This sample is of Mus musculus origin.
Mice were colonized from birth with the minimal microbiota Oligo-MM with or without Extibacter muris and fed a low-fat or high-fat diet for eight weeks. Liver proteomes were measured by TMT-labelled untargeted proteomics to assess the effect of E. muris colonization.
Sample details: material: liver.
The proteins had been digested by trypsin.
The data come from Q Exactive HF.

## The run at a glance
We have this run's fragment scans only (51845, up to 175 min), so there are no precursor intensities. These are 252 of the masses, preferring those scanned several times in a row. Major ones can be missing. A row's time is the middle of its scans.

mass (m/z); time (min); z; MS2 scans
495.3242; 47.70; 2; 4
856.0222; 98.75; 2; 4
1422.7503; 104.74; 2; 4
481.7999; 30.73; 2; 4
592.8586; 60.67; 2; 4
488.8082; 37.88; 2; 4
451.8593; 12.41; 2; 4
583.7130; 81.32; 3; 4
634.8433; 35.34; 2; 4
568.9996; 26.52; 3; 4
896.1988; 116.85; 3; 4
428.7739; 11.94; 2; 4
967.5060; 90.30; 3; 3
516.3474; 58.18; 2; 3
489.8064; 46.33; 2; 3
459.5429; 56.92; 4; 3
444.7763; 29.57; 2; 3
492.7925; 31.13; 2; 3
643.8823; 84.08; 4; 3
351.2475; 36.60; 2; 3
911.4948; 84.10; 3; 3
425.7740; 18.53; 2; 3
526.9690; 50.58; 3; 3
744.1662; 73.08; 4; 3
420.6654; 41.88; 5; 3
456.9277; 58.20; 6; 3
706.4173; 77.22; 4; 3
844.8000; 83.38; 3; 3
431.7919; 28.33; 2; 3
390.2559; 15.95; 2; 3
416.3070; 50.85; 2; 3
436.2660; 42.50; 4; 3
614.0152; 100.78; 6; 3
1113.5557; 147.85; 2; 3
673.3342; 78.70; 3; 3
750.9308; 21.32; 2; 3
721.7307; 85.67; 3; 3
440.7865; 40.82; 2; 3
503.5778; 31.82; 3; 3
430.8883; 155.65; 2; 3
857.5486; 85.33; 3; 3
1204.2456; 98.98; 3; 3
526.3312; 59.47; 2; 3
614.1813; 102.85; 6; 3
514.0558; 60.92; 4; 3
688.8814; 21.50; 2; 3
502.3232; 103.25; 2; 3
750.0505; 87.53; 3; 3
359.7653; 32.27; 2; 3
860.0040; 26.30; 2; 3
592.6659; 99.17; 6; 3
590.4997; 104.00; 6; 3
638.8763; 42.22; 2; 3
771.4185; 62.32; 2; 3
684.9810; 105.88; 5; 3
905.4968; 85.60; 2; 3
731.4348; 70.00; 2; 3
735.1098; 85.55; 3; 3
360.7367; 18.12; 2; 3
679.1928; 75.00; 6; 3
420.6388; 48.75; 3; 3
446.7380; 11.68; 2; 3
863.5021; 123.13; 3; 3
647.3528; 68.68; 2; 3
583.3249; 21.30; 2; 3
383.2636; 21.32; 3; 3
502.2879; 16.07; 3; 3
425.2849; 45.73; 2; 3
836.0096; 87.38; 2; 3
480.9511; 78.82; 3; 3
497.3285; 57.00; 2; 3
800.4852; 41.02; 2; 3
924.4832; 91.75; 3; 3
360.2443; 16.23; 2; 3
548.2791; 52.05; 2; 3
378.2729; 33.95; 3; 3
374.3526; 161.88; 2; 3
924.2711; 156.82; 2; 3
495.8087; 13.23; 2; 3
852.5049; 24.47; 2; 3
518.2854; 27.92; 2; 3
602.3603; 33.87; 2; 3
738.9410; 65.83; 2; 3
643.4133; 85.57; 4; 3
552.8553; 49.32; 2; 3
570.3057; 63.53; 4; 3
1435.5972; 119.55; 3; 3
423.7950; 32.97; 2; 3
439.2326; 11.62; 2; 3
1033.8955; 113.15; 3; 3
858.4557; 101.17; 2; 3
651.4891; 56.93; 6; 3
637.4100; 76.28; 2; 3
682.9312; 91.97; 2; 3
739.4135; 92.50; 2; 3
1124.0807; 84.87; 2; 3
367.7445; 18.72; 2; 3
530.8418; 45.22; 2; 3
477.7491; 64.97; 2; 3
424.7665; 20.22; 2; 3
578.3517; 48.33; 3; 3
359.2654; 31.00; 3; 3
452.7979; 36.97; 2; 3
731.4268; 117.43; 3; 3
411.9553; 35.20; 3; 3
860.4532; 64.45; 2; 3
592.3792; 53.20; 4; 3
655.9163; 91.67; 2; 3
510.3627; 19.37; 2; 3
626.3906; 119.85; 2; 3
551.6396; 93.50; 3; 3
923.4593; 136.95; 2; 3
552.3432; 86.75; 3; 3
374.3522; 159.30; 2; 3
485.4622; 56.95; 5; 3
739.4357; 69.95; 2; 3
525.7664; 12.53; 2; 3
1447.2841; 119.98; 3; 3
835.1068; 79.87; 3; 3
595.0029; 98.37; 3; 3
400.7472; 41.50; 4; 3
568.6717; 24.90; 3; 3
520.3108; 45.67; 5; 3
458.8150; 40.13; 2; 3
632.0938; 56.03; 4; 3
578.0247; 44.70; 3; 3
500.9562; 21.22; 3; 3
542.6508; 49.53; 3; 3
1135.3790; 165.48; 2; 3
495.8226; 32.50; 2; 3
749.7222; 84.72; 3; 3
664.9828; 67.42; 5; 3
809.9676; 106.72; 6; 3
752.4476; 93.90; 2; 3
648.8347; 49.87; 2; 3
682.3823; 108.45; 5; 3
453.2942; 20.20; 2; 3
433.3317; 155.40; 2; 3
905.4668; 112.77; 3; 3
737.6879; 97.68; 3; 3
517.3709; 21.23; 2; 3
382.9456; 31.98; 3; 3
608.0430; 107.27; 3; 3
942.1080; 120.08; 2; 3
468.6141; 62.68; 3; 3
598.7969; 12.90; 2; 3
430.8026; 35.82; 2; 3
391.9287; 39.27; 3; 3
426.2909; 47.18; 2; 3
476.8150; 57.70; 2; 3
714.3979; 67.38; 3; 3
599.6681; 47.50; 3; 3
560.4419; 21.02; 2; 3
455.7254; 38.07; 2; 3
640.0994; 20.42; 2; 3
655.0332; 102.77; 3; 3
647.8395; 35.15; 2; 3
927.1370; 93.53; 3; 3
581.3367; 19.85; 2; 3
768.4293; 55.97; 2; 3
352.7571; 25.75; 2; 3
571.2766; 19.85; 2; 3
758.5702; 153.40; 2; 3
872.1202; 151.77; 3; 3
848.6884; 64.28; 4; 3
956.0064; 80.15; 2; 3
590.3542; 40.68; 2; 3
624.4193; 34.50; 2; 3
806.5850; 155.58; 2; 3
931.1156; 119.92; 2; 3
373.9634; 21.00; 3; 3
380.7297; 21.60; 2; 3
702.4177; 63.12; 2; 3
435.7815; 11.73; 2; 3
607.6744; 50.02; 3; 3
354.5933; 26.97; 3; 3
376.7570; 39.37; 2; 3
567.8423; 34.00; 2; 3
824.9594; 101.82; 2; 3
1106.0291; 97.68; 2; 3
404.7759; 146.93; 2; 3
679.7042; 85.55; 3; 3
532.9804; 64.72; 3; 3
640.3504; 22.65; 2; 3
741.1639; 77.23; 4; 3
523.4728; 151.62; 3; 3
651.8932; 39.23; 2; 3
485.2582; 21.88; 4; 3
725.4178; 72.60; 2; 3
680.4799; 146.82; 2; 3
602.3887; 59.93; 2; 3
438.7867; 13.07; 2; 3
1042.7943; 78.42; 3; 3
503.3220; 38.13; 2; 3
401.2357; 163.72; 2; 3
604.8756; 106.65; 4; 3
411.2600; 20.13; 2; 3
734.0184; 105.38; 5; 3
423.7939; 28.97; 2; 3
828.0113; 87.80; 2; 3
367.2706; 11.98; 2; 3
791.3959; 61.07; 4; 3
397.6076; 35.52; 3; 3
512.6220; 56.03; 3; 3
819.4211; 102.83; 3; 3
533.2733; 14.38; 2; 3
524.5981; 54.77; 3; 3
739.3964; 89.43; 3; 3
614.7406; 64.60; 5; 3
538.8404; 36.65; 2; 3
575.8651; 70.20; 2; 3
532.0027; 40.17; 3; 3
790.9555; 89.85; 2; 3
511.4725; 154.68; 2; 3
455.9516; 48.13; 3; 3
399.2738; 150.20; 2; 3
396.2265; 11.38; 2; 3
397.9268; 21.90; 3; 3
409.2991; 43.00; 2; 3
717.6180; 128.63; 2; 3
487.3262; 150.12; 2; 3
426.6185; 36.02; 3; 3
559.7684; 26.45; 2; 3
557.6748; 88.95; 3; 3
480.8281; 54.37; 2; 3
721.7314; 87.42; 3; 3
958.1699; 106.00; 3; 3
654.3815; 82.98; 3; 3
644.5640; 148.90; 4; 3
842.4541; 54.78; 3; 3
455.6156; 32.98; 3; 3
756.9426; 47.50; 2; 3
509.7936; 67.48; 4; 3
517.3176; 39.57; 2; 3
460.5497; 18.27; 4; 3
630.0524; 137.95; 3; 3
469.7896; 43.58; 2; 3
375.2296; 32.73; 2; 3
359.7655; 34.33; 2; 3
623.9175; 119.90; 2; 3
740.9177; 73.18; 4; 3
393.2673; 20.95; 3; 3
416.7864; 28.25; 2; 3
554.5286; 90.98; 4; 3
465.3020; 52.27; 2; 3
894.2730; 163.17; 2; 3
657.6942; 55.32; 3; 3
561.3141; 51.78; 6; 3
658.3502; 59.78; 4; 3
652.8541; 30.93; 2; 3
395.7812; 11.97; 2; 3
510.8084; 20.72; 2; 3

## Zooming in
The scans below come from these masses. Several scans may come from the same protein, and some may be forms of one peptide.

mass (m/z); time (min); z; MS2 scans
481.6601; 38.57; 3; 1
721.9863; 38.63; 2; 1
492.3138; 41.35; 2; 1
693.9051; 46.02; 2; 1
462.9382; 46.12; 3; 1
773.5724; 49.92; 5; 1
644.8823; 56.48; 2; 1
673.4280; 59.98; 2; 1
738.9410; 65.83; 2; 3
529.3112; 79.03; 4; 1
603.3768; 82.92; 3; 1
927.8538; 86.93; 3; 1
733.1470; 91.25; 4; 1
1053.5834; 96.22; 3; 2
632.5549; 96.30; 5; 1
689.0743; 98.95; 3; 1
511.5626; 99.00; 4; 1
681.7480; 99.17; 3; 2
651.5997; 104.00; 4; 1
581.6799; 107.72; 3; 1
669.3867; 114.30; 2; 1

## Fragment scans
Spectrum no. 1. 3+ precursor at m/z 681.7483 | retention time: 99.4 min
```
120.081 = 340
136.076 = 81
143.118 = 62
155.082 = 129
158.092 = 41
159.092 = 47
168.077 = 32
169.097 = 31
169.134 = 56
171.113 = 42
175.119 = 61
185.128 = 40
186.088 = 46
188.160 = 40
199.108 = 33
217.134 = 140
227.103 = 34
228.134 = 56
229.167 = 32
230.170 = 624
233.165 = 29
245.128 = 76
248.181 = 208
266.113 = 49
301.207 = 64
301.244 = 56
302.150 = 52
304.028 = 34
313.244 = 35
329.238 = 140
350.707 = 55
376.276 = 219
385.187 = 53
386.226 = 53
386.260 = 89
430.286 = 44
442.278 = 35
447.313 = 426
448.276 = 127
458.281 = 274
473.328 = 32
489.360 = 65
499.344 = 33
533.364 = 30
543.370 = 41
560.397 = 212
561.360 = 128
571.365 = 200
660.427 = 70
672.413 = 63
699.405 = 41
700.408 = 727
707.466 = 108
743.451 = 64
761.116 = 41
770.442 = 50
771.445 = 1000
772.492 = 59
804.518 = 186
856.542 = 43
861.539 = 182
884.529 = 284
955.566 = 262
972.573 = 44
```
Ions assigned: 447.313 = y2, 560.397 = y3, 707.466 = y4, 804.518 = y5, 861.539 = y6, 672.413 = y11++, 329.238 = b1, 458.281 = b2, 571.365 = b3, 700.408 = b4, 771.445 = b5, 884.529 = b6, 955.566 = b7, 972.573 = y7-NH3, 301.244 = a1, 430.286 = a2, 543.370 = a3, 743.451 = a5, 143.118 = AV-CO internal, 155.082 = GP internal, 158.092 = QG-CO internal, 171.113 = AV internal, 185.128 = AI internal, 186.088 = QG internal, 217.134 = PF-CO internal, 228.134 = VQ internal, 245.128 = PF internal, 302.150 = GPF internal, 120.081 = immonium F, 230.170 = cleaved tag
Ranked matches: {"[+229.1629]-VEIEAIAVQGPFIK[+229.1629]A": "high, 99%"}
From: 2-iminobutanoate/2-iminopropanoate deaminase (Rida, P52760)

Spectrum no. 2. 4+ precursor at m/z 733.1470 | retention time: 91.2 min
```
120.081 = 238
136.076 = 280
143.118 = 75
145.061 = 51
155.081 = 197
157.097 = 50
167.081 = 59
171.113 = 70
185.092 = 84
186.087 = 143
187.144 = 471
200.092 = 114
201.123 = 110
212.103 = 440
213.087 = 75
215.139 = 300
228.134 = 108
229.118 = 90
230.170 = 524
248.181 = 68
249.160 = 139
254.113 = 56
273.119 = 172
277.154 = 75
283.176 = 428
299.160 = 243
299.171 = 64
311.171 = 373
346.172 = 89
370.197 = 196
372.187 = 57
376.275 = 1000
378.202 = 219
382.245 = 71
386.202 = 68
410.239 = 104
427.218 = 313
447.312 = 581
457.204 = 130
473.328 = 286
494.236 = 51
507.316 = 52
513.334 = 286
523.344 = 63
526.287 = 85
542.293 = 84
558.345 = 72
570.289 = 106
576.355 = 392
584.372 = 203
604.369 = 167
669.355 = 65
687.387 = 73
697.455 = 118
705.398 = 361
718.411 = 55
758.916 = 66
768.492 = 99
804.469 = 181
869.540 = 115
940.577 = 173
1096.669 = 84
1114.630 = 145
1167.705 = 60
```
Ions assigned: 376.275 = y1, 447.312 = y2, 576.355 = y3, 705.398 = y4, 804.469 = y5, 1114.630 = y9, 215.139 = b2, 378.202 = b3, 558.345 = y3-H2O, 687.387 = y4-H2O, 187.144 = a2, 212.103 = PGG internal, 273.119 = SGQ internal, 299.171 = GQL internal, 311.171 = VPGG internal, 372.187 = SGQV internal, 386.202 = ISGQ internal, 410.239 = PGGVV internal, 457.204 = PSSGQ internal, 570.289 = PSSGQL internal, 136.076 = immonium Y, 230.170 = cleaved tag
Ranked matches: {"TIYISGQVGLDPSSGQLVPGGVVEEAK[+229.1629]": "fairly high, 90%"}
From: 2-iminobutanoate/2-iminopropanoate deaminase (Rida, P52760)

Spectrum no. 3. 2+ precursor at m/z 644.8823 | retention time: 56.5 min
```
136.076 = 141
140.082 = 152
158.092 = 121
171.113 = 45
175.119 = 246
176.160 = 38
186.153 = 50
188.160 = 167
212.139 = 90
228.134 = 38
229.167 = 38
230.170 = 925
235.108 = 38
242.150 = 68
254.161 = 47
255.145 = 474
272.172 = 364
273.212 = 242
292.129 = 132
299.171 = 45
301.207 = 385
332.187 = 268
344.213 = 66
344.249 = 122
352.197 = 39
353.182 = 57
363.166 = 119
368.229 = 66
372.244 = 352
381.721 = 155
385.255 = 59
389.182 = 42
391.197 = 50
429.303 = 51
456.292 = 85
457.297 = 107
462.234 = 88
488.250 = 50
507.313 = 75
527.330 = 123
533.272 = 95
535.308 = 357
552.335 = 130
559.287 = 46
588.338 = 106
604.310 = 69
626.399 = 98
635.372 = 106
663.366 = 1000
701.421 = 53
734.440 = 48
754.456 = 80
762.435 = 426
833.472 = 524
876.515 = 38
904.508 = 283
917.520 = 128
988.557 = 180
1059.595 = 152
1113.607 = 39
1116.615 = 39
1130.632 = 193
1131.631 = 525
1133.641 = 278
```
Ions assigned: 175.119 = y1, 272.172 = y2, 385.255 = y3, 456.292 = y4, 527.330 = y5, 626.399 = y6, 754.456 = y7, 917.520 = y8, 988.557 = y9, 301.207 = b1, 372.244 = b2, 535.308 = b3, 663.366 = b4, 762.435 = b5, 833.472 = b6, 904.508 = b7, 158.092 = y1-NH3, 254.161 = y2-H2O, 255.145 = y2-NH3, 368.229 = y3-NH3, 273.212 = a1, 344.249 = a2, 507.313 = a3, 635.372 = a4, 734.440 = a5, 876.515 = a7, 171.113 = VA internal, 228.134 = QV internal, 235.108 = AY internal, 242.150 = VAA internal, 292.129 = YQ internal, 299.171 = QVA internal, 363.166 = AYQ internal, 391.197 = YQV internal, 462.234 = AYQV internal, 136.076 = immonium Y, 230.170 = cleaved tag
Ranked matches: {"[+229.1629]-AAYQVAALPR": "high, 99%"}
From: 2-iminobutanoate/2-iminopropanoate deaminase (Rida, P52760)

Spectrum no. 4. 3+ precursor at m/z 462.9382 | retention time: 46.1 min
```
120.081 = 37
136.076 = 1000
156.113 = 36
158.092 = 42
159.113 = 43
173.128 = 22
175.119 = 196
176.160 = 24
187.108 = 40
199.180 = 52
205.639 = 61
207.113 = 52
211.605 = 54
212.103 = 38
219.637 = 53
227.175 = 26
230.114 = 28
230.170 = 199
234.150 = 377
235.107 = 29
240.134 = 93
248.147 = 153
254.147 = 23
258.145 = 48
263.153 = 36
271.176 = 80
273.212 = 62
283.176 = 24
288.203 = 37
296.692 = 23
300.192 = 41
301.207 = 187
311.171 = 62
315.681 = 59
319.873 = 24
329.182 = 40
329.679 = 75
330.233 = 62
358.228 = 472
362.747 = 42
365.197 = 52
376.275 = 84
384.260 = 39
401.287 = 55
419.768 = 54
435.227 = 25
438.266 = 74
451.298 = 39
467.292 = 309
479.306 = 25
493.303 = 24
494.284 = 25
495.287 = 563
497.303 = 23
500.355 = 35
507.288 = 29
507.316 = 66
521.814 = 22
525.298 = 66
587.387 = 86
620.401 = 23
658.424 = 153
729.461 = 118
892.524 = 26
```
Ions assigned: 175.119 = y1, 288.203 = y2, 401.287 = y3, 500.355 = y4, 587.387 = y5, 658.424 = y6, 729.461 = y7, 892.524 = y8, 301.207 = b1, 358.228 = b2, 495.287 = b3, 248.147 = b3++, 329.679 = b4++, 365.197 = b5++, 158.092 = y1-NH3, 271.176 = y2-NH3, 384.260 = y3-NH3, 435.227 = b7-H2O++, 273.212 = a1, 330.233 = a2, 467.292 = a3, 159.113 = SV-CO internal, 187.108 = SV internal, 199.180 = II-CO internal, 207.113 = YA-CO internal, 212.103 = AAS-H2O internal, 227.175 = II internal, 230.114 = AAS internal, 235.107 = YA internal, 240.134 = ASV-H2O internal, 258.145 = ASV internal, 300.192 = SVI internal, 329.182 = AASV internal, 136.076 = immonium Y, 230.170 = cleaved tag
Ranked matches: {"[+229.1629]-AGHYAASVIIR": "high, 99%"}
From: Adenosine kinase (Adk, P55264)

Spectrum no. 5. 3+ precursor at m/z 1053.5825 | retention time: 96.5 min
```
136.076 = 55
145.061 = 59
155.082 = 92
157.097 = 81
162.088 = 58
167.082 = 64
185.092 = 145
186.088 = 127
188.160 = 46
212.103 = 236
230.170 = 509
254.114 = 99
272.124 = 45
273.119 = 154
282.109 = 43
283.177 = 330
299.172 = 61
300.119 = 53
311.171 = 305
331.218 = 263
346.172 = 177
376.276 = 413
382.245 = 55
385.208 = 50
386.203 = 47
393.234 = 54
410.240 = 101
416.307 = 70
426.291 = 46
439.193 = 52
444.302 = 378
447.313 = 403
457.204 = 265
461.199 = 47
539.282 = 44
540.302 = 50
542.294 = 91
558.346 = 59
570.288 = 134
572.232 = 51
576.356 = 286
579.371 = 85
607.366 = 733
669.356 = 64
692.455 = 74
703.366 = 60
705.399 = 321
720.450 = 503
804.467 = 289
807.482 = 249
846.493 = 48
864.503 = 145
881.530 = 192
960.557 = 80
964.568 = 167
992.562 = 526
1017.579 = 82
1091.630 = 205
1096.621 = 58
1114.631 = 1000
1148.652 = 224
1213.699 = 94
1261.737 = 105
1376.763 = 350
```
Against scan 2, the neutral mass is about 229.17 Da heavier. Shared peaks include that scan's y1, y2, y3, y4, y5 and y9. Moved by the same mass: scan 2's b2 to 444.302, b3 to 607.366.
Ions assigned: 376.276 = y1, 447.313 = y2, 576.356 = y3, 705.399 = y4, 804.467 = y5, 960.557 = y7, 1017.579 = y8, 1114.631 = y9, 1213.699 = y10, 331.218 = b1, 444.302 = b2, 607.366 = b3, 720.450 = b4, 807.482 = b5, 864.503 = b6, 992.562 = b7, 1091.630 = b8, 1148.652 = b9, 1261.737 = b10, 1376.763 = b11, 558.346 = y3-H2O, 1096.621 = y9-H2O, 426.291 = b2-H2O, 846.493 = b6-H2O, 416.307 = a2, 579.371 = a3, 692.455 = a4, 964.568 = a7, 145.061 = SG internal, 155.082 = PG internal, 157.097 = VG internal, 167.082 = PS-H2O internal, 185.092 = PS internal, 186.088 = GQ internal, 212.103 = PGG internal, 254.114 = PSS-H2O internal, 272.124 = PSS internal, 273.119 = SGQ internal, 282.109 = DPS-H2O internal, 299.172 = GQL internal, 300.119 = DPS internal, 311.171 = VPGG internal, 385.208 = VGLD internal, 386.203 = ISGQ internal, 410.240 = PGGVV internal, 457.204 = PSSGQ internal, 539.282 = PGGVVE internal, 570.288 = PSSGQL internal, 136.076 = immonium Y, 230.170 = cleaved tag
Ranked matches: {"[+229.1629]-TIYISGQVGLDPSSGQLVPGGVVEEAK[+229.1629]": "high, 99%"}
From: 2-iminobutanoate/2-iminopropanoate deaminase (Rida, P52760)

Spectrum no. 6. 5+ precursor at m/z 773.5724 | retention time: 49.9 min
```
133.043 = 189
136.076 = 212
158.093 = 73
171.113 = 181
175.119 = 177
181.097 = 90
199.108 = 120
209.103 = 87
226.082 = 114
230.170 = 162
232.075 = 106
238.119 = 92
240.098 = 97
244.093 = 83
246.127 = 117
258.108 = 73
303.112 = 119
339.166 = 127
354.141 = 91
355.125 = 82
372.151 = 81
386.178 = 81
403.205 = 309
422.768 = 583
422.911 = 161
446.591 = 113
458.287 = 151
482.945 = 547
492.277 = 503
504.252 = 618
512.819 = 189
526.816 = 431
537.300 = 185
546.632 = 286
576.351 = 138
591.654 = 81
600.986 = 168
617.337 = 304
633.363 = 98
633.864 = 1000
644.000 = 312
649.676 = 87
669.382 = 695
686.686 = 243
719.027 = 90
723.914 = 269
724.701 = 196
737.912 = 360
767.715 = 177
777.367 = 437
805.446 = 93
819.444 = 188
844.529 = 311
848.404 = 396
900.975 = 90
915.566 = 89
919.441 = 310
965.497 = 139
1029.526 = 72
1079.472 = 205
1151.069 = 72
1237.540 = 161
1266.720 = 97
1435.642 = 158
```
Ions assigned: 175.119 = y1, 403.205 = y4, 504.252 = y5, 617.337 = y6, 777.367 = y7, 848.404 = y8, 919.441 = y9, 1079.472 = y10, 1237.540 = y12, 1435.642 = y14, 844.529 = b4, 422.768 = b4++, 915.566 = b5, 458.287 = b5++, 526.816 = b6++, 576.351 = b7++, 1266.720 = b8, 633.864 = b8++, 422.911 = b8+++, 669.382 = b9++, 446.591 = b9+++, 737.912 = b10++, 492.277 = b10+++, 819.444 = b11++, 546.632 = b11+++, 900.975 = b12++, 600.986 = b12+++, 965.497 = b13++, 644.000 = b13+++, 1029.526 = b14++, 686.686 = b14+++, 724.701 = b15+++, 1151.069 = b16++, 767.715 = b16+++, 158.093 = y1-NH3, 386.178 = y4-NH3, 171.113 = PT-CO internal, 181.097 = PT-H2O internal, 199.108 = PT internal, 209.103 = AH internal, 226.082 = NE-H2O internal, 232.075 = C[+57.0215]A internal, 240.098 = EQ-H2O internal, 244.093 = NE internal, 258.108 = EQ internal, 303.112 = C[+57.0215]AA internal, 354.141 = EQN-H2O internal, 372.151 = EQN internal, 133.043 = immonium C(cam), 136.076 = immonium Y, 230.170 = cleaved tag
Ranked matches: {"[+229.1629]-K[+229.1629]AADAHVDAHYYEQNEQPTGTC[+57.0215]AAC[+57.0215]ITGGNR": "high, 99%"}
From: Adenosine kinase (Adk, P55264)

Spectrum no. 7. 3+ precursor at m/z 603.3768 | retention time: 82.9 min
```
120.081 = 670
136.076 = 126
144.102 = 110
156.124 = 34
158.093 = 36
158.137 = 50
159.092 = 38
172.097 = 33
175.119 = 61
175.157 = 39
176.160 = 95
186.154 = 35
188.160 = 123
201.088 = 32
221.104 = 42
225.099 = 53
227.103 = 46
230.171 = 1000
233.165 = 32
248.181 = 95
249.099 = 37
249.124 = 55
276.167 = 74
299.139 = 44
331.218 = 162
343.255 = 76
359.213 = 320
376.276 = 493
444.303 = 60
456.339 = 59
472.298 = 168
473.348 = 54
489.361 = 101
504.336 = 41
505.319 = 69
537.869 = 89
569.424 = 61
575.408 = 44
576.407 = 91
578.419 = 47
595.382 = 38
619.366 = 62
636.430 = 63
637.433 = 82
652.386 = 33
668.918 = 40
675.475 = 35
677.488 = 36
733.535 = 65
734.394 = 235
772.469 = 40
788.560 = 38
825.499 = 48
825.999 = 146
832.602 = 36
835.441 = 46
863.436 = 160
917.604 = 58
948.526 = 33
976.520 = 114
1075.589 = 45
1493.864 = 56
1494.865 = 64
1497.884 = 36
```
Ions assigned: 376.276 = y1, 733.535 = y2, 832.602 = y3, 473.348 = y4++, 537.869 = y5++, 595.382 = y6++, 668.918 = y7++, 359.213 = b1, 472.298 = b2, 619.366 = b3, 734.394 = b4, 863.436 = b5, 976.520 = b6, 1075.589 = b7, 331.218 = a1, 444.303 = a2, 835.441 = a5, 948.526 = a6, 120.081 = immonium F, 230.171 = cleaved tag
Ranked matches: {"[+229.1629]-ELFDELVK[+229.1629]K[+229.1629]": "high, 99%"}
From: Adenosine kinase (Adk, P55264)

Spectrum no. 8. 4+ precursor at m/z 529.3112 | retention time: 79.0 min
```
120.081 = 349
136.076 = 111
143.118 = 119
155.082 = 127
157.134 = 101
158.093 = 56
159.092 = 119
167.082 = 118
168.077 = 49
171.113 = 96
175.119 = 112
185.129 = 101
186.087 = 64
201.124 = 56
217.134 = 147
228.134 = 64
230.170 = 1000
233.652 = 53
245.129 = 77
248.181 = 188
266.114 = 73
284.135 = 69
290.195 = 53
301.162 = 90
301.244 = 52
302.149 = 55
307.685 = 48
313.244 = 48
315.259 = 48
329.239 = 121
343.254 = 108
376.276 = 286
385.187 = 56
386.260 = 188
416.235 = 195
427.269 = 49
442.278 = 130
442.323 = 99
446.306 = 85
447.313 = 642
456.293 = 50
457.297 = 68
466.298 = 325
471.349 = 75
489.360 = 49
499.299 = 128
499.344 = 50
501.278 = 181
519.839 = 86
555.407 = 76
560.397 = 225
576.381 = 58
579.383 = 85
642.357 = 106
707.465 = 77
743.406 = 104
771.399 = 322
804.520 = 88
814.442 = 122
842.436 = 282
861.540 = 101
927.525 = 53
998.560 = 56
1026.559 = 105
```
Against scan 1, the neutral mass is about 70.99 Da heavier. Recurring here: scan 1's y2, y3, y4, y5 and y6. Shifted by that mass: scan 1's b3 to 642.357 (b6 here), b4 to 771.399 (b7 here), b5 to 842.436 (b8 here), b7 to 1026.559 (b10 here).
Ions assigned: 447.313 = y2, 560.397 = y3, 707.465 = y4, 804.520 = y5, 861.540 = y6, 301.162 = b3, 642.357 = b6, 771.399 = b7, 842.436 = b8, 1026.559 = b10, 284.135 = b3-NH3, 743.406 = a7, 814.442 = a8, 998.560 = a10, 302.149 = GPF internal, 120.081 = immonium F, 230.170 = cleaved tag
Ranked matches: {"GSRVEIEAIAVQGPFIK[+229.1629]A": "high, 99%"}
From: 2-iminobutanoate/2-iminopropanoate deaminase (Rida, P52760)

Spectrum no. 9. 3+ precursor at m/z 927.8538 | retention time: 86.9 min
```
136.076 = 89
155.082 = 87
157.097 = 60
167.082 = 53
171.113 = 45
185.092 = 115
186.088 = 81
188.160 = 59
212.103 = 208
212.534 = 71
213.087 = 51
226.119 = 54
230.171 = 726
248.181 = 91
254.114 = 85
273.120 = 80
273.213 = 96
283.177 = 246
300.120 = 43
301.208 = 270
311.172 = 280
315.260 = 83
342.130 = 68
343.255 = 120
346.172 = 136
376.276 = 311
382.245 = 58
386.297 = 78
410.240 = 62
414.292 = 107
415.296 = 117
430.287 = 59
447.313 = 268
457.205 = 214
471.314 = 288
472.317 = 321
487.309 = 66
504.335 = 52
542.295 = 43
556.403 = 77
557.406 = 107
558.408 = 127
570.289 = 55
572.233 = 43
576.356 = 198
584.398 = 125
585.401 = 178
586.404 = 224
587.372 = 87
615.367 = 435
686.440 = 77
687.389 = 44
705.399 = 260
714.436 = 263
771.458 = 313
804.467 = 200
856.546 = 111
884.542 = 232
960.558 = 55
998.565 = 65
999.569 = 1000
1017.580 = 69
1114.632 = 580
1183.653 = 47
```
Relative to scan 2, this peptide measures about 148.02 Da lighter. Shared peaks include scan 2's y1, y2, y3, y4, y5 and y9.
Ions assigned: 376.276 = y1, 447.313 = y2, 576.356 = y3, 705.399 = y4, 804.467 = y5, 960.558 = y7, 1017.580 = y8, 1114.632 = y9, 343.255 = b1, 430.287 = b2, 487.309 = b3, 615.367 = b4, 714.436 = b5, 771.458 = b6, 884.542 = b7, 999.569 = b8, 1183.653 = b10, 687.389 = y4-H2O, 315.260 = a1, 587.372 = a4, 686.440 = a5, 856.546 = a7, 155.082 = PG internal, 157.097 = VG internal, 167.082 = PS-H2O internal, 171.113 = GL internal, 185.092 = PS internal, 186.088 = GQ internal, 212.103 = PGG internal, 213.087 = DP internal, 273.120 = SGQ internal, 300.120 = DPS internal, 311.172 = VPGG internal, 410.240 = PGGVV internal, 457.205 = PSSGQ internal, 570.289 = PSSGQL internal, 230.171 = cleaved tag
Ranked matches: {"[+229.1629]-ISGQVGLDPSSGQLVPGGVVEEAK[+229.1629]": "high, 99%"}
From: 2-iminobutanoate/2-iminopropanoate deaminase (Rida, P52760)

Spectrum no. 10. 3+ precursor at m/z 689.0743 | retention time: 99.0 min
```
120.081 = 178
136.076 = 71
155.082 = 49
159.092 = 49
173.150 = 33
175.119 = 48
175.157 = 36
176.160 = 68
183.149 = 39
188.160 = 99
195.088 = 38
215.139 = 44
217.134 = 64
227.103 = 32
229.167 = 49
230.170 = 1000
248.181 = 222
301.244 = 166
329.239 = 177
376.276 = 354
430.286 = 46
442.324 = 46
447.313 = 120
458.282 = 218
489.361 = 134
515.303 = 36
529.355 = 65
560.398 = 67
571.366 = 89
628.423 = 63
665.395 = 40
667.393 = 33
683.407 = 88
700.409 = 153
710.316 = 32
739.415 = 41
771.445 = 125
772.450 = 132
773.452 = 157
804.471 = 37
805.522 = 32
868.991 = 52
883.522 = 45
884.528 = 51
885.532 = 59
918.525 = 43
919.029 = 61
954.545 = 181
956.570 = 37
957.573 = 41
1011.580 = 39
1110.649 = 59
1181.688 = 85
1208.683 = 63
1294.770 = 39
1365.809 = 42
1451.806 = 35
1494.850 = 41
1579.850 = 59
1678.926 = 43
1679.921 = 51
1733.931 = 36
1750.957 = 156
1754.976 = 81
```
Ions assigned: none
Ranked matches: none found

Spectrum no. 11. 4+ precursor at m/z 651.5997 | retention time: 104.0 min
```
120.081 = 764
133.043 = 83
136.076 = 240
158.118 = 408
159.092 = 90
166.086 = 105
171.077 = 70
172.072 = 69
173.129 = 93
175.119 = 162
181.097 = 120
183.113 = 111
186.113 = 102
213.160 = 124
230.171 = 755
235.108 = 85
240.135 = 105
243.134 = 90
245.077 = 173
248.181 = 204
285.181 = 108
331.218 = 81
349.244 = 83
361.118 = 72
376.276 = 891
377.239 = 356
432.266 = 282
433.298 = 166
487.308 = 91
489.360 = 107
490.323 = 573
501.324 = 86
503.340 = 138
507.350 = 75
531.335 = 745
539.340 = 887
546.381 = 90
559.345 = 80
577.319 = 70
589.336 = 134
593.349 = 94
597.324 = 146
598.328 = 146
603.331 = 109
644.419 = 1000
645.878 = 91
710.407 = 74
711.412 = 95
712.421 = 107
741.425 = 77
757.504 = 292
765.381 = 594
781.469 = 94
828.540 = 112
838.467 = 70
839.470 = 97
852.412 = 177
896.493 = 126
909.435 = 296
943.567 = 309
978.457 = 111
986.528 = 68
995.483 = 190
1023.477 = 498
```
Ions assigned: 376.276 = y1, 539.340 = y2, 781.469 = y4, 896.493 = y5, 577.319 = y8++, 765.381 = y11++, 331.218 = b1, 432.266 = b2, 531.335 = b3, 644.419 = b4, 757.504 = b5, 828.540 = b6, 943.567 = b7, 503.340 = a3, 213.160 = VL internal, 243.134 = EI internal, 245.077 = N[+0.9840]E internal, 361.118 = DMN internal, 120.081 = immonium F, 136.076 = immonium Y, 230.171 = cleaved tag
Ranked matches: {"[+229.1629]-TTVLLADMNDFGTVN[+0.9840]EIYK[+229.1629]": "fairly high, 95%"}
From: 2-iminobutanoate/2-iminopropanoate deaminase (Rida, P52760)

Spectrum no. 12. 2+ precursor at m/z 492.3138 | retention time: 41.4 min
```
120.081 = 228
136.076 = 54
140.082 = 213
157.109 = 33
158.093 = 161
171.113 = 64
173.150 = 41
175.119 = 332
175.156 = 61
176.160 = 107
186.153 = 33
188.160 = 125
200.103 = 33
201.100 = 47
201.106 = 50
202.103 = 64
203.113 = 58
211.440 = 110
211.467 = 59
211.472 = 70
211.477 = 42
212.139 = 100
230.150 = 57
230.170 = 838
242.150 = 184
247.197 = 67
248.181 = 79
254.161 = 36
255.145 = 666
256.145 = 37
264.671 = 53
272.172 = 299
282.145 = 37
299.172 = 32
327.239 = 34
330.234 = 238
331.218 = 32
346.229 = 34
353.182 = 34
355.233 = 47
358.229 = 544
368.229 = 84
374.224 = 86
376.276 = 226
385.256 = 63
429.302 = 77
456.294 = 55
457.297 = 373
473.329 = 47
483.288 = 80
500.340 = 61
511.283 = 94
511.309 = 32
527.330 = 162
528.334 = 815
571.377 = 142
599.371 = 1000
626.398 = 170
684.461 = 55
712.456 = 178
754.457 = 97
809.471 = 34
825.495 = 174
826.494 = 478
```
Against scan 3, this peptide measures about 305.14 Da lighter. The peaks in common include that scan's y1, y2, y3, y4, y5 and y6. Moved by the same mass: that scan's b4 to 358.229 (b1 here), b5 to 457.297 (b2 here), b6 to 528.334 (b3 here), b7 to 599.371 (b4 here).
Ions assigned: 175.119 = y1, 272.172 = y2, 385.256 = y3, 456.294 = y4, 527.330 = y5, 626.398 = y6, 358.229 = b1, 457.297 = b2, 528.334 = b3, 599.371 = b4, 712.456 = b5, 157.109 = y1-H2O, 158.093 = y1-NH3, 254.161 = y2-H2O, 255.145 = y2-NH3, 368.229 = y3-NH3, 511.309 = b3-NH3, 330.234 = a1, 429.302 = a2, 500.340 = a3, 571.377 = a4, 684.461 = a5, 171.113 = VA internal, 242.150 = VAA internal, 355.233 = VAAL internal, 230.170 = cleaved tag
Ranked matches: {"[+229.1629]-QVAALPR": "high, 99%"}
From: 2-iminobutanoate/2-iminopropanoate deaminase (Rida, P52760)

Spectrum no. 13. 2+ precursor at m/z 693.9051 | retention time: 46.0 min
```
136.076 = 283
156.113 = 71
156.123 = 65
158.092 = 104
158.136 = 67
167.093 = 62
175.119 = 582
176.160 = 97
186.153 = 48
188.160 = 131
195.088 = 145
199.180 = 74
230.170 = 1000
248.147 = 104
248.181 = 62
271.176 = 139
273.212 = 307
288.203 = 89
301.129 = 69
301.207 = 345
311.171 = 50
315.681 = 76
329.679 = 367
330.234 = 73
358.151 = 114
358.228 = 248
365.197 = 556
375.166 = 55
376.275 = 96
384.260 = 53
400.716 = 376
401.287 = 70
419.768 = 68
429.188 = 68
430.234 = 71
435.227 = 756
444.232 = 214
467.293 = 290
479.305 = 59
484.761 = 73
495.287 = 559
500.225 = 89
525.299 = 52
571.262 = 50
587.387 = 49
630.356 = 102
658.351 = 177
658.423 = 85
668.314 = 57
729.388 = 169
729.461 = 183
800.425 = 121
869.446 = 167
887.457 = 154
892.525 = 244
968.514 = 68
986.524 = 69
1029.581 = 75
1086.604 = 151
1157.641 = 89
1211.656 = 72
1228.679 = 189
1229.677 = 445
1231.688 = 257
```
Same neutral mass as scan 4, in a different charge state and at about the same time. Recurring here: that scan's b5++, y1, y2, y3, y5, y6, y7 and y8.
Ions assigned: 175.119 = y1, 288.203 = y2, 401.287 = y3, 587.387 = y5, 658.423 = y6, 729.461 = y7, 892.525 = y8, 1029.581 = y9, 1086.604 = y10, 301.207 = b1, 358.228 = b2, 495.287 = b3, 658.351 = b4, 729.388 = b5, 365.197 = b5++, 800.425 = b6, 400.716 = b6++, 887.457 = b7, 444.232 = b7++, 986.524 = b8, 158.092 = y1-NH3, 271.176 = y2-NH3, 384.260 = y3-NH3, 869.446 = b7-H2O, 435.227 = b7-H2O++, 968.514 = b8-H2O, 484.761 = b8-H2O++, 273.212 = a1, 330.234 = a2, 467.293 = a3, 630.356 = a4, 167.093 = GH-CO internal, 195.088 = GH internal, 301.129 = HY internal, 358.151 = GHY internal, 429.188 = GHYA internal, 136.076 = immonium Y, 230.170 = cleaved tag
Ranked matches: {"[+229.1629]-AGHYAASVIIR": "high, 99%"}
From: Adenosine kinase (Adk, P55264)

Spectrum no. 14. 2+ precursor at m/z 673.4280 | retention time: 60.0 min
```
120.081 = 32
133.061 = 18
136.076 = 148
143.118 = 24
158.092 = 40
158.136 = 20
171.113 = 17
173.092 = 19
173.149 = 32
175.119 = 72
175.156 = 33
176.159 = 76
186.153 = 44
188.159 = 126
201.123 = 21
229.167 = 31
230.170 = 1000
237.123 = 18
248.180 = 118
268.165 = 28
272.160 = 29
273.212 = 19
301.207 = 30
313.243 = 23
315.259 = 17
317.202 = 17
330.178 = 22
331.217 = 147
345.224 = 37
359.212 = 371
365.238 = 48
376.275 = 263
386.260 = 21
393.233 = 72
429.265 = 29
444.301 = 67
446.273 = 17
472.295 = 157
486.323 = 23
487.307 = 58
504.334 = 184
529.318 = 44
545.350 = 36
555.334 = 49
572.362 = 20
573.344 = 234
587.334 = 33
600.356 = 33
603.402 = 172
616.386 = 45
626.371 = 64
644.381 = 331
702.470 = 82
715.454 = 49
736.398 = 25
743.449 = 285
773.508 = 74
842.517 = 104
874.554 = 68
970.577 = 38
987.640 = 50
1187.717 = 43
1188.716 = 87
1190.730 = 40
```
Ions assigned: 376.275 = y1, 504.334 = y2, 603.402 = y3, 702.470 = y4, 773.508 = y5, 874.554 = y6, 987.640 = y7, 359.212 = b1, 472.295 = b2, 573.344 = b3, 644.381 = b4, 743.449 = b5, 842.517 = b6, 970.577 = b7, 486.323 = y2-H2O, 487.307 = y2-NH3, 429.265 = y6-NH3++, 555.334 = b3-H2O, 626.371 = b4-H2O, 331.217 = a1, 444.301 = a2, 545.350 = a3, 616.386 = a4, 715.454 = a5, 143.118 = AV-CO internal, 171.113 = AV internal, 173.092 = TA internal, 272.160 = TAV internal, 230.170 = cleaved tag
Ranked matches: {"[+229.1629]-ELTAVVQK[+229.1629]": "high, 99%"}
From: Small ribosomal subunit protein uS3 (Rps3, P62908)

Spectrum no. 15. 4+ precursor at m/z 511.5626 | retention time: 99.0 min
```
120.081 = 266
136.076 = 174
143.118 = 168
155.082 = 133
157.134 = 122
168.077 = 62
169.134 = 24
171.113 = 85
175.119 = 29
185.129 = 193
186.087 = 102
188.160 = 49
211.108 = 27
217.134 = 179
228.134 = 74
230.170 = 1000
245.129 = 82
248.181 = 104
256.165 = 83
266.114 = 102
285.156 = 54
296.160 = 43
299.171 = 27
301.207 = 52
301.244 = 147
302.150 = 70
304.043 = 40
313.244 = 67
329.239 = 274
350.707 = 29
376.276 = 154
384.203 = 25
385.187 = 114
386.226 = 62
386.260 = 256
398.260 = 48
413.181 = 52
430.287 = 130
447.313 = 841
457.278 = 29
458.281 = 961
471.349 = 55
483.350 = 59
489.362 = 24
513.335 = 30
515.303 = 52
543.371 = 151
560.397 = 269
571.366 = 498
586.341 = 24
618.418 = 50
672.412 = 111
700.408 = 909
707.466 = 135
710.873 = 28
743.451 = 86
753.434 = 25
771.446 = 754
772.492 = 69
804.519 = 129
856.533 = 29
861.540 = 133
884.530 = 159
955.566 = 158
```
The same neutral mass as scan 1, at another charge and at about the same time. Shared peaks include scan 1's b6, b7, y2, y3, y4, y5, y6 and y11++.
Ions assigned: 447.313 = y2, 560.397 = y3, 707.466 = y4, 804.519 = y5, 861.540 = y6, 672.412 = y11++, 329.239 = b1, 458.281 = b2, 571.366 = b3, 700.408 = b4, 771.446 = b5, 884.530 = b6, 955.566 = b7, 753.434 = b5-H2O, 301.244 = a1, 430.287 = a2, 543.371 = a3, 743.451 = a5, 856.533 = a6, 143.118 = AV-CO internal, 155.082 = GP internal, 157.134 = AI-CO internal, 171.113 = AV internal, 185.129 = AI internal, 186.087 = QG internal, 217.134 = PF-CO internal, 228.134 = VQ internal, 245.129 = PF internal, 256.165 = AIA internal, 285.156 = VQG internal, 299.171 = AVQ internal, 302.150 = GPF internal, 471.349 = IK[+229.1629] internal, 618.418 = FIK[+229.1629] internal, 120.081 = immonium F, 230.170 = cleaved tag
Ranked matches: {"[+229.1629]-VEIEAIAVQGPFIK[+229.1629]A": "high, 99%"}
From: 2-iminobutanoate/2-iminopropanoate deaminase (Rida, P52760)

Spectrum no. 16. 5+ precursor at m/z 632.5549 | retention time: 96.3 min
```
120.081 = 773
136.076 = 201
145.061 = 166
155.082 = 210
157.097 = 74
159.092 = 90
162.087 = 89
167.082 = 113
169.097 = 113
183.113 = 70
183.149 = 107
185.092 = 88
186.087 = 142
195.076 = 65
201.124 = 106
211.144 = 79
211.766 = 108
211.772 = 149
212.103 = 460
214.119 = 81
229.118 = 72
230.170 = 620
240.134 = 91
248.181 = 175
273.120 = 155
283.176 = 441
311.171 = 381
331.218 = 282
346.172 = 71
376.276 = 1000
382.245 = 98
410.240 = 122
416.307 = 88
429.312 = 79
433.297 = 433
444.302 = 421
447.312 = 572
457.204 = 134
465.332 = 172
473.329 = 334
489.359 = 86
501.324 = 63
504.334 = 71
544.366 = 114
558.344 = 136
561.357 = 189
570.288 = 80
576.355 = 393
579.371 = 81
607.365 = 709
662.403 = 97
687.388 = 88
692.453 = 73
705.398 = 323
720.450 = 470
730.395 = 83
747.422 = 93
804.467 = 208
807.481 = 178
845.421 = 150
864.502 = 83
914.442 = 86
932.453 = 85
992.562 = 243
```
Same neutral mass as scan 5, at another charge and at about the same time. Shared peaks include scan 5's b5, b6, b7, y1, y2, y3, y4 and y5.
Ions assigned: 376.276 = y1, 447.312 = y2, 576.355 = y3, 705.398 = y4, 804.467 = y5, 331.218 = b1, 444.302 = b2, 607.365 = b3, 720.450 = b4, 807.481 = b5, 864.502 = b6, 992.562 = b7, 558.344 = y3-H2O, 687.388 = y4-H2O, 416.307 = a2, 579.371 = a3, 692.453 = a4, 145.061 = SG internal, 155.082 = PG internal, 157.097 = VG internal, 167.082 = PS-H2O internal, 183.113 = IS-H2O internal, 185.092 = PS internal, 186.087 = GQ internal, 201.124 = IS internal, 212.103 = PGG internal, 214.119 = GGV internal, 229.118 = LD internal, 273.120 = SGQ internal, 311.171 = VPGG internal, 410.240 = PGGVV internal, 457.204 = PSSGQ internal, 570.288 = PSSGQL internal, 136.076 = immonium Y, 230.170 = cleaved tag
Ranked matches: {"[+229.1629]-TIYISGQVGLDPSSGQLVPGGVVEEAK[+229.1629]": "fairly high, 90%"}
From: 2-iminobutanoate/2-iminopropanoate deaminase (Rida, P52760)

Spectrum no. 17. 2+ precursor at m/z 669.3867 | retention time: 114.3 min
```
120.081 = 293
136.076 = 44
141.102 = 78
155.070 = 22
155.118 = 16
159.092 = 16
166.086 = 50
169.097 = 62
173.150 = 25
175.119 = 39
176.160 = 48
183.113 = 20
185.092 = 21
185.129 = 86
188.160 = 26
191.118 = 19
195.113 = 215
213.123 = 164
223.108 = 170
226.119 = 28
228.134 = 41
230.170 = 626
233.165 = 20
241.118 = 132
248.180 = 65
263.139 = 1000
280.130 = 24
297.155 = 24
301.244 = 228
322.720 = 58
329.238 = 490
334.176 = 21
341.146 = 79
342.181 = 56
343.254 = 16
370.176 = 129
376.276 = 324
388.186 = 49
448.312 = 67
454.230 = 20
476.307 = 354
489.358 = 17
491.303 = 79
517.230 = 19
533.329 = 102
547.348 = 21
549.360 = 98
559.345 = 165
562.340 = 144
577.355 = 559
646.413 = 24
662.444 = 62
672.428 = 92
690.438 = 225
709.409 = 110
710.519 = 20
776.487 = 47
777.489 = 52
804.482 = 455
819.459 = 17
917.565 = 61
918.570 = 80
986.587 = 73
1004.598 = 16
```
Ions assigned: 166.086 = y1, 263.139 = y2, 334.176 = y3, 329.238 = b1, 476.307 = b2, 577.355 = b3, 690.438 = b4, 804.482 = b5, 917.565 = b6, 1004.598 = b7, 559.345 = b3-H2O, 672.428 = b4-H2O, 986.587 = b7-H2O, 301.244 = a1, 448.312 = a2, 549.360 = a3, 662.444 = a4, 776.487 = a5, 141.102 = AP-CO internal, 169.097 = AP internal, 228.134 = LN internal, 120.081 = immonium F, 230.170 = cleaved tag
Ranked matches: {"[+229.1629]-VFTLNLSAPF": "high, 99%"}
From: Adenosine kinase (Adk, P55264)

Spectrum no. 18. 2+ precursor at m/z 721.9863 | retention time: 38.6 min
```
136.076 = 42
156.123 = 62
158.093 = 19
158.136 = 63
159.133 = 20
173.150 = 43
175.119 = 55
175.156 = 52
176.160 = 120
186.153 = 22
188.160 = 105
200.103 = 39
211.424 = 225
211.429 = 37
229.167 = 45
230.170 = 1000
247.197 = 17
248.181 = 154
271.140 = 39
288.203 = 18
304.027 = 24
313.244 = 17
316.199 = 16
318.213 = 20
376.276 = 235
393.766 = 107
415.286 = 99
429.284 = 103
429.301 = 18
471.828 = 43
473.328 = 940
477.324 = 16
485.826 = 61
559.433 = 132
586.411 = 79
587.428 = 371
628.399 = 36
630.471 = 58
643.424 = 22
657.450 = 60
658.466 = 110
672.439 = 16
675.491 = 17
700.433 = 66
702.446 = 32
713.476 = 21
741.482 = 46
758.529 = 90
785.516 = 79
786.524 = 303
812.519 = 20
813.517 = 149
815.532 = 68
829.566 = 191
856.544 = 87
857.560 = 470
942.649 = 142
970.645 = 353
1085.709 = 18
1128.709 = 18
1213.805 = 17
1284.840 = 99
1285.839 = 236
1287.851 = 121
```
Ions assigned: 376.276 = y1, 473.328 = y2, 586.411 = y3, 657.450 = y4, 785.516 = y5, 856.544 = y6, 587.428 = b1, 658.466 = b2, 786.524 = b3, 857.560 = b4, 429.284 = b4++, 970.645 = b5, 485.826 = b5++, 559.433 = a1, 630.471 = a2, 758.529 = a3, 829.566 = a4, 942.649 = a5, 713.476 = p-NH3++, 200.103 = AQ internal, 271.140 = AQA internal, 230.170 = cleaved tag
Ranked matches: {"[+229.1629]-K[+229.1629]AQALPK[+229.1629]": "high, 99%"}
From: Adenosine kinase (Adk, P55264)

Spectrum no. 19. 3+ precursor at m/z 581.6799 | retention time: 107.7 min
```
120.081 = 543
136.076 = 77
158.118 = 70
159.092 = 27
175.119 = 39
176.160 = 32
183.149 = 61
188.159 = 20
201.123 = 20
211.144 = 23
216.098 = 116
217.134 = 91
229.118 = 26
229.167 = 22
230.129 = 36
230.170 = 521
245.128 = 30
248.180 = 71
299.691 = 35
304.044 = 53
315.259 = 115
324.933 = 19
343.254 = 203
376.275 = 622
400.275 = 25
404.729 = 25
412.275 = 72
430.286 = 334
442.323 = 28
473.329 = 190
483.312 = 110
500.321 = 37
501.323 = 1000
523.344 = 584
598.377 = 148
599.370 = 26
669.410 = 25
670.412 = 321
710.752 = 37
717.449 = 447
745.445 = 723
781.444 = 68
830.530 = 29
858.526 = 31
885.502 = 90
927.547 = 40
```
Ions assigned: 376.275 = y1, 523.344 = y2, 670.412 = y3, 885.502 = y5, 343.254 = b1, 430.286 = b2, 501.323 = b3, 598.377 = b4, 745.445 = b5, 858.526 = b6, 781.444 = y4-NH3, 412.275 = b2-H2O, 483.312 = b3-H2O, 927.547 = b7-H2O, 315.259 = a1, 473.329 = a3, 717.449 = a5, 830.530 = a6, 201.123 = IS internal, 216.098 = SQ internal, 217.134 = PF-CO internal, 245.128 = PF internal, 120.081 = immonium F, 230.170 = cleaved tag
Ranked matches: {"[+229.1629]-LSAPFISQFFK[+229.1629]": "high, 99%"}
From: Adenosine kinase (Adk, P55264)

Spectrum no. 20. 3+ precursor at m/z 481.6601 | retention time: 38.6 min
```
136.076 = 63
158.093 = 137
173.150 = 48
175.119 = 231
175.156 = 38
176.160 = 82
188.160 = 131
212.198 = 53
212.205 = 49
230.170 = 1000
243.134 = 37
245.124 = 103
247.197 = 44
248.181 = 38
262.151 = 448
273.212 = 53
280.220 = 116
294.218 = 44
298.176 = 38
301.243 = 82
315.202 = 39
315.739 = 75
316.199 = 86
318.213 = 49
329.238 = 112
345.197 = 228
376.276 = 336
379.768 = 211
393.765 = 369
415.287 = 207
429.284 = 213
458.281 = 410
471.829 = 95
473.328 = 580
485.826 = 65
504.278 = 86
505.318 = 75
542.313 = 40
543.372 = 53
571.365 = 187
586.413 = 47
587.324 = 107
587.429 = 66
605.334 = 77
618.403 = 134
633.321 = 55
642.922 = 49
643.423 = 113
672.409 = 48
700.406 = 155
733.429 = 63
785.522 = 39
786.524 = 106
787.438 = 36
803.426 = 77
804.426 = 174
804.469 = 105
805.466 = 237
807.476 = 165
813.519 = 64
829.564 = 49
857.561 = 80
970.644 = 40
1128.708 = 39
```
Same neutral mass as scan 18, at another charge and at about the same time. Shared peaks include that scan's b3, b4, b4++, b5, b5++, y1, y2 and y3.
Ions assigned: 376.276 = y1, 473.328 = y2, 586.413 = y3, 587.429 = b1, 294.218 = b1++, 786.524 = b3, 393.765 = b3++, 857.561 = b4, 429.284 = b4++, 970.644 = b5, 485.826 = b5++, 829.564 = a4, 230.170 = cleaved tag
Ranked matches: {"[+229.1629]-K[+229.1629]AQALPK[+229.1629]": "high, 99%"}
From: Adenosine kinase (Adk, P55264)

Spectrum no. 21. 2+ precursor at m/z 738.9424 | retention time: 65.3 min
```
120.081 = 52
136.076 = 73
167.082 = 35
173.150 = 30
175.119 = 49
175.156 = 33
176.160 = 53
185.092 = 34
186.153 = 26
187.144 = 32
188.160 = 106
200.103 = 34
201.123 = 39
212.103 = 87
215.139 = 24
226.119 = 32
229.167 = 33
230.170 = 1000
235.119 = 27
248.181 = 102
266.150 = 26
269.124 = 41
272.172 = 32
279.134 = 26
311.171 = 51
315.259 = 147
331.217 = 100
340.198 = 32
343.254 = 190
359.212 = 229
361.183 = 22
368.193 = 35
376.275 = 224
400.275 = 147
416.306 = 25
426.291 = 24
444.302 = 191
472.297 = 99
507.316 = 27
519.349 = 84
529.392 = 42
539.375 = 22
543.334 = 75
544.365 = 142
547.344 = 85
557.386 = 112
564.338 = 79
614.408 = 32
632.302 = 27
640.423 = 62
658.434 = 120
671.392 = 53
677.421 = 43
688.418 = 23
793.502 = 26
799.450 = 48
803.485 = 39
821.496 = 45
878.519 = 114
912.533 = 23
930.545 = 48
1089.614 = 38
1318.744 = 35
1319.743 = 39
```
Ions assigned: 376.275 = y1, 507.316 = y2, 564.338 = y3, 677.421 = y4, 359.212 = b1, 472.297 = b2, 543.334 = b3, 671.392 = b4, 799.450 = b5, 912.533 = b6, 331.217 = a1, 444.302 = a2, 230.170 = cleaved tag
Ranked matches: {"[+229.1629]-EIAQQLGMK[+229.1629] at M+1": "fairly high, 85%", "[+229.1629]-IGFPSTTPAK[+229.1629]": "very low, 10%"}
From: NADH dehydrogenase [ubiquinone] 1 alpha subcomplex subunit 10, mitochondrial (Ndufa10, Q99LC3)

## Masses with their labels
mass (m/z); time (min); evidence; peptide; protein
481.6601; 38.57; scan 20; [+229.1629]-K[+229.1629]AQALPK[+229.1629]; Adk
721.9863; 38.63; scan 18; [+229.1629]-K[+229.1629]AQALPK[+229.1629]; Adk
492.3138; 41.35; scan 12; [+229.1629]-QVAALPR; Rida
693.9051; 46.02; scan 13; [+229.1629]-AGHYAASVIIR; Adk
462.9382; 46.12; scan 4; [+229.1629]-AGHYAASVIIR; Adk
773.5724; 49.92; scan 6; [+229.1629]-K[+229.1629]AADAHVDAHYYEQNEQPTGTC[+57.0215]AAC[+57.0215]ITGGNR; Adk
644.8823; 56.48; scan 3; [+229.1629]-AAYQVAALPR; Rida
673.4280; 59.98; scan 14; [+229.1629]-ELTAVVQK[+229.1629]; Rps3
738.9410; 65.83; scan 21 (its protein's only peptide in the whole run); [+229.1629]-EIAQQLGMK[+229.1629] at M+1; Ndufa10 (rests on one peptide)
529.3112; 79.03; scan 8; GSRVEIEAIAVQGPFIK[+229.1629]A; Rida
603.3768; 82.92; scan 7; [+229.1629]-ELFDELVK[+229.1629]K[+229.1629]; Adk
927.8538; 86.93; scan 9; [+229.1629]-ISGQVGLDPSSGQLVPGGVVEEAK[+229.1629]; Rida
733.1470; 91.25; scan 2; TIYISGQVGLDPSSGQLVPGGVVEEAK[+229.1629]; Rida
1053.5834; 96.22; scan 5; [+229.1629]-TIYISGQVGLDPSSGQLVPGGVVEEAK[+229.1629]; Rida
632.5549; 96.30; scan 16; [+229.1629]-TIYISGQVGLDPSSGQLVPGGVVEEAK[+229.1629]; Rida
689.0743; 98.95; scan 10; unknown; -
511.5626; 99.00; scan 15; [+229.1629]-VEIEAIAVQGPFIK[+229.1629]A; Rida
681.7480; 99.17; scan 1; [+229.1629]-VEIEAIAVQGPFIK[+229.1629]A; Rida
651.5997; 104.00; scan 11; [+229.1629]-TTVLLADMNDFGTVN[+0.9840]EIYK[+229.1629]; Rida
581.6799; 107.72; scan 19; [+229.1629]-LSAPFISQFFK[+229.1629]; Adk
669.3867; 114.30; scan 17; [+229.1629]-VFTLNLSAPF; Adk

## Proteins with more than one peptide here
- Scans 1, 2, 3, 5, 8, 9, 11, 12, 15 and 16: 7 peptides of 2-iminobutanoate/2-iminopropanoate deaminase (Rida, P52760). These scans cover residues 30-56, 79-97 and 108-135 of its 135 residues.
- Scans 4, 6, 7, 13, 17, 18, 19 and 20: 6 peptides of Adenosine kinase (Adk, P55264). These scans cover residues 63-71, 118-148, 208-223, 263-269 and 338-348 of its 361 residues.